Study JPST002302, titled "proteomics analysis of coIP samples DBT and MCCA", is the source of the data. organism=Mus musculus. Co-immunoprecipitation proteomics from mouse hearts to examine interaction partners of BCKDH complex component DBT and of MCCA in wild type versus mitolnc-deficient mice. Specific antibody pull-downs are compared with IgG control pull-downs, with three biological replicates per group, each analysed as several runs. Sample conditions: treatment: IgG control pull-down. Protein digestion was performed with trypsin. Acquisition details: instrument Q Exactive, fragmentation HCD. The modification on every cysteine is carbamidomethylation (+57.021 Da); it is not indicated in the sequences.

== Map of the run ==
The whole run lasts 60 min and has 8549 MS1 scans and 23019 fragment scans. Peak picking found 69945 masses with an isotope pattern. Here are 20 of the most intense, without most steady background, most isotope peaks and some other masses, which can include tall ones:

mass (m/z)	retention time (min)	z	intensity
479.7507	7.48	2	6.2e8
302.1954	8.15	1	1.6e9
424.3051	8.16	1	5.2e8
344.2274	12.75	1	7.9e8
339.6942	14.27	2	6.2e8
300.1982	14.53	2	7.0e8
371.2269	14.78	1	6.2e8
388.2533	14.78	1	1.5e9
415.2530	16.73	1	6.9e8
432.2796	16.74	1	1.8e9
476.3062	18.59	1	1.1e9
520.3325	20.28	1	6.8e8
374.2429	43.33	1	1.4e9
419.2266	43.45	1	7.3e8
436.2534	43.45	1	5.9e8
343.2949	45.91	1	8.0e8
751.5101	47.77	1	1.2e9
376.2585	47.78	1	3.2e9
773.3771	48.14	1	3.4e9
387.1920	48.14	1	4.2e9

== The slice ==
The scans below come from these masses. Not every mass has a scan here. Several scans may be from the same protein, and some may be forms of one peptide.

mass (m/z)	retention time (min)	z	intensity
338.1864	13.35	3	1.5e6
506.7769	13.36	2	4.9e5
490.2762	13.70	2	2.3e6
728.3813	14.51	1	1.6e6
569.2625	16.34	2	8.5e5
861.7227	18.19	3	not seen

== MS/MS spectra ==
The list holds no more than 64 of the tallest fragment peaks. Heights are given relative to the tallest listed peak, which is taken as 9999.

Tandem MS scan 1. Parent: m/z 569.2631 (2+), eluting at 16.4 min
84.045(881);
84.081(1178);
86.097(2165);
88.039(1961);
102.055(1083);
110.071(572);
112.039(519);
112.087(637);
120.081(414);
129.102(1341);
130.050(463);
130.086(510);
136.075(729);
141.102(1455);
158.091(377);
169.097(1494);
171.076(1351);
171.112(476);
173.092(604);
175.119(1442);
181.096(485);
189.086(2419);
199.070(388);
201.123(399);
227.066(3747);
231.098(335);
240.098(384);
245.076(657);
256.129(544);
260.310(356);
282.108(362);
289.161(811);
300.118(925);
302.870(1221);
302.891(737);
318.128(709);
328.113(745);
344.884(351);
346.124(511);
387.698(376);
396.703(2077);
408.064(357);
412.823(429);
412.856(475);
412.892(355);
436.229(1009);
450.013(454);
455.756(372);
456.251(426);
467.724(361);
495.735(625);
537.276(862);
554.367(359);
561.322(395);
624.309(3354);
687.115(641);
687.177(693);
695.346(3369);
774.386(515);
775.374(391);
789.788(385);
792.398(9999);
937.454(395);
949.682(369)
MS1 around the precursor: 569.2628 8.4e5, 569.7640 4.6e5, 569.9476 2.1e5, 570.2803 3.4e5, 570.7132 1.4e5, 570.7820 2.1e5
Assigned peaks: 175.119 -> y(1), 289.161 -> y(3), 436.229 -> y(4), 537.276 -> y(5), 624.309 -> y(6), 695.346 -> y(7), 792.398 -> y(8), 396.703 -> y(8)(2+), 130.050 -> b(1), 245.076 -> b(2), 346.124 -> b(3), 158.091 -> y(1)-NH3, 774.386 -> y(8)-H2O, 775.374 -> y(8)-NH3, 387.698 -> y(8)-H2O(2+), 495.735 -> y(10)-H2O(2+), 227.066 -> b(2)-H2O, 328.113 -> b(3)-H2O, 102.055 -> a(1), 318.128 -> a(3), 141.102 -> int PA-CO, 169.097 -> int PA, 171.076 -> int ST-H2O, 189.086 -> int ST, 256.129 -> int PAS, 88.039 -> Imm-D, 112.087 -> Imm-R-NH3, 120.081 -> Imm-F
Putative peptide: [Acetyl]-SDTPASTFGGR, 99%

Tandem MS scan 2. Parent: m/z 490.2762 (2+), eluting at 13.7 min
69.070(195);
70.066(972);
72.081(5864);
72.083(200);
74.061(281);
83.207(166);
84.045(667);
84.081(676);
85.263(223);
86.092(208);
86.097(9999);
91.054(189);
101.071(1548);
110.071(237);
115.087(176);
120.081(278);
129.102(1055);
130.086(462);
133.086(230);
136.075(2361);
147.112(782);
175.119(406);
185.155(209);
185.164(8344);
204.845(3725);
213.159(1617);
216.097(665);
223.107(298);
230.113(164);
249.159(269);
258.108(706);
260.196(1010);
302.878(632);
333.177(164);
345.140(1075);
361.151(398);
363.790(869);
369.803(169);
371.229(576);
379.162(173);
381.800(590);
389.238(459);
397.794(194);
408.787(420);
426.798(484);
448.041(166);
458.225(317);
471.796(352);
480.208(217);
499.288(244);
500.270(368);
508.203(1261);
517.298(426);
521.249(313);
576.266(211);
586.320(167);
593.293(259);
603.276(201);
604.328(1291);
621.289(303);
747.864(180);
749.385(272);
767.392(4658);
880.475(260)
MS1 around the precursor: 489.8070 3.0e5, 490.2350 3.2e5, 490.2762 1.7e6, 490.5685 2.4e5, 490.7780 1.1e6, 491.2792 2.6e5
Assigned peaks: 147.112 -> y(1), 260.196 -> y(2), 389.238 -> y(3), 517.298 -> y(4), 604.328 -> y(5), 767.392 -> y(6), 880.475 -> y(7), 213.159 -> b(2), 129.102 -> y(1)-H2O, 130.086 -> y(1)-NH3, 371.229 -> y(3)-H2O, 499.288 -> y(4)-H2O, 500.270 -> y(4)-NH3, 586.320 -> y(5)-H2O, 749.385 -> y(6)-H2O, 185.164 -> a(2), 216.097 -> int SQ, 230.113 -> int QE-CO, 258.108 -> int QE, 345.140 -> int SQE, 361.151 -> int YSQ-H2O, 379.162 -> int YSQ, 458.225 -> int SQEL, 508.203 -> int YSQE, 72.081 -> Imm-V, 84.045 -> Imm-E-H2O, 84.081 -> Imm-K-NH3, 86.097 -> Imm-L/I, 101.071 -> Imm-Q, 136.075 -> Imm-Y
Putative peptide: VIYSQELK, 99%

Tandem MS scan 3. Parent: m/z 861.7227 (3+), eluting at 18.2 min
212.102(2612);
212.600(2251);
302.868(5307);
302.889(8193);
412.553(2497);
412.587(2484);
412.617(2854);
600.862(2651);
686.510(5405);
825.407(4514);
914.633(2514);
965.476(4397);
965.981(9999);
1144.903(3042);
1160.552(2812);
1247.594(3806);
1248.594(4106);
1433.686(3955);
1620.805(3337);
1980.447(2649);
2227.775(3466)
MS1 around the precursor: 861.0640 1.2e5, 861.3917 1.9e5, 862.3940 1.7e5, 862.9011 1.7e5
Assigned peaks: nothing assigned
Putative peptide: no reliable match

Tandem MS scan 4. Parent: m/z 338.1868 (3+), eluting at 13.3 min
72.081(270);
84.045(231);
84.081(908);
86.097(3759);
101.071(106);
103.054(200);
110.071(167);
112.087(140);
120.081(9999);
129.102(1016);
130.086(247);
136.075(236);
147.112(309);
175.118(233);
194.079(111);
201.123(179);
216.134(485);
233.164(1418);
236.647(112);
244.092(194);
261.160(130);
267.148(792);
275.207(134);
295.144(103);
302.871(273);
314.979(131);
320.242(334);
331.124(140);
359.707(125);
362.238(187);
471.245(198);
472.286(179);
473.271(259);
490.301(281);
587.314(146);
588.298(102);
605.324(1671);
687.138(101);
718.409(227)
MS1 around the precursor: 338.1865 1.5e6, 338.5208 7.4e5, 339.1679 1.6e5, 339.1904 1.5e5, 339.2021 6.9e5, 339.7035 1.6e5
Assigned peaks: 147.112 -> y(1), 275.207 -> y(2), 362.238 -> y(3), 490.301 -> y(4), 605.324 -> y(5), 718.409 -> y(6), 359.707 -> y(6)(2+), 295.144 -> b(2), 129.102 -> y(1)-H2O, 130.086 -> y(1)-NH3, 472.286 -> y(4)-H2O, 473.271 -> y(4)-NH3, 236.647 -> y(4)-H2O(2+), 587.314 -> y(5)-H2O, 588.298 -> y(5)-NH3, 267.148 -> a(2), 216.134 -> int SK, 233.164 -> int FI-CO, 244.092 -> int DQ, 261.160 -> int FI, 331.124 -> int DQS, 84.045 -> Imm-Q-NH3, 84.081 -> Imm-K-NH3, 86.097 -> Imm-L/I, 101.071 -> Imm-Q, 120.081 -> Imm-F
Putative peptide: FFIDQSKK, 99%

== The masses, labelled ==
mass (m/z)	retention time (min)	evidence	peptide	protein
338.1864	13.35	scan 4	FFIDQSKK	Trap1
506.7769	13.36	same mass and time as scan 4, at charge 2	FFIDQSKK	Trap1
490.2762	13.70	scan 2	VIYSQELK	Fbxo40
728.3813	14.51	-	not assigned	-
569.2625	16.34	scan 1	[Acetyl]-SDTPASTFGGR	F13a1
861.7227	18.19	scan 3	not assigned	-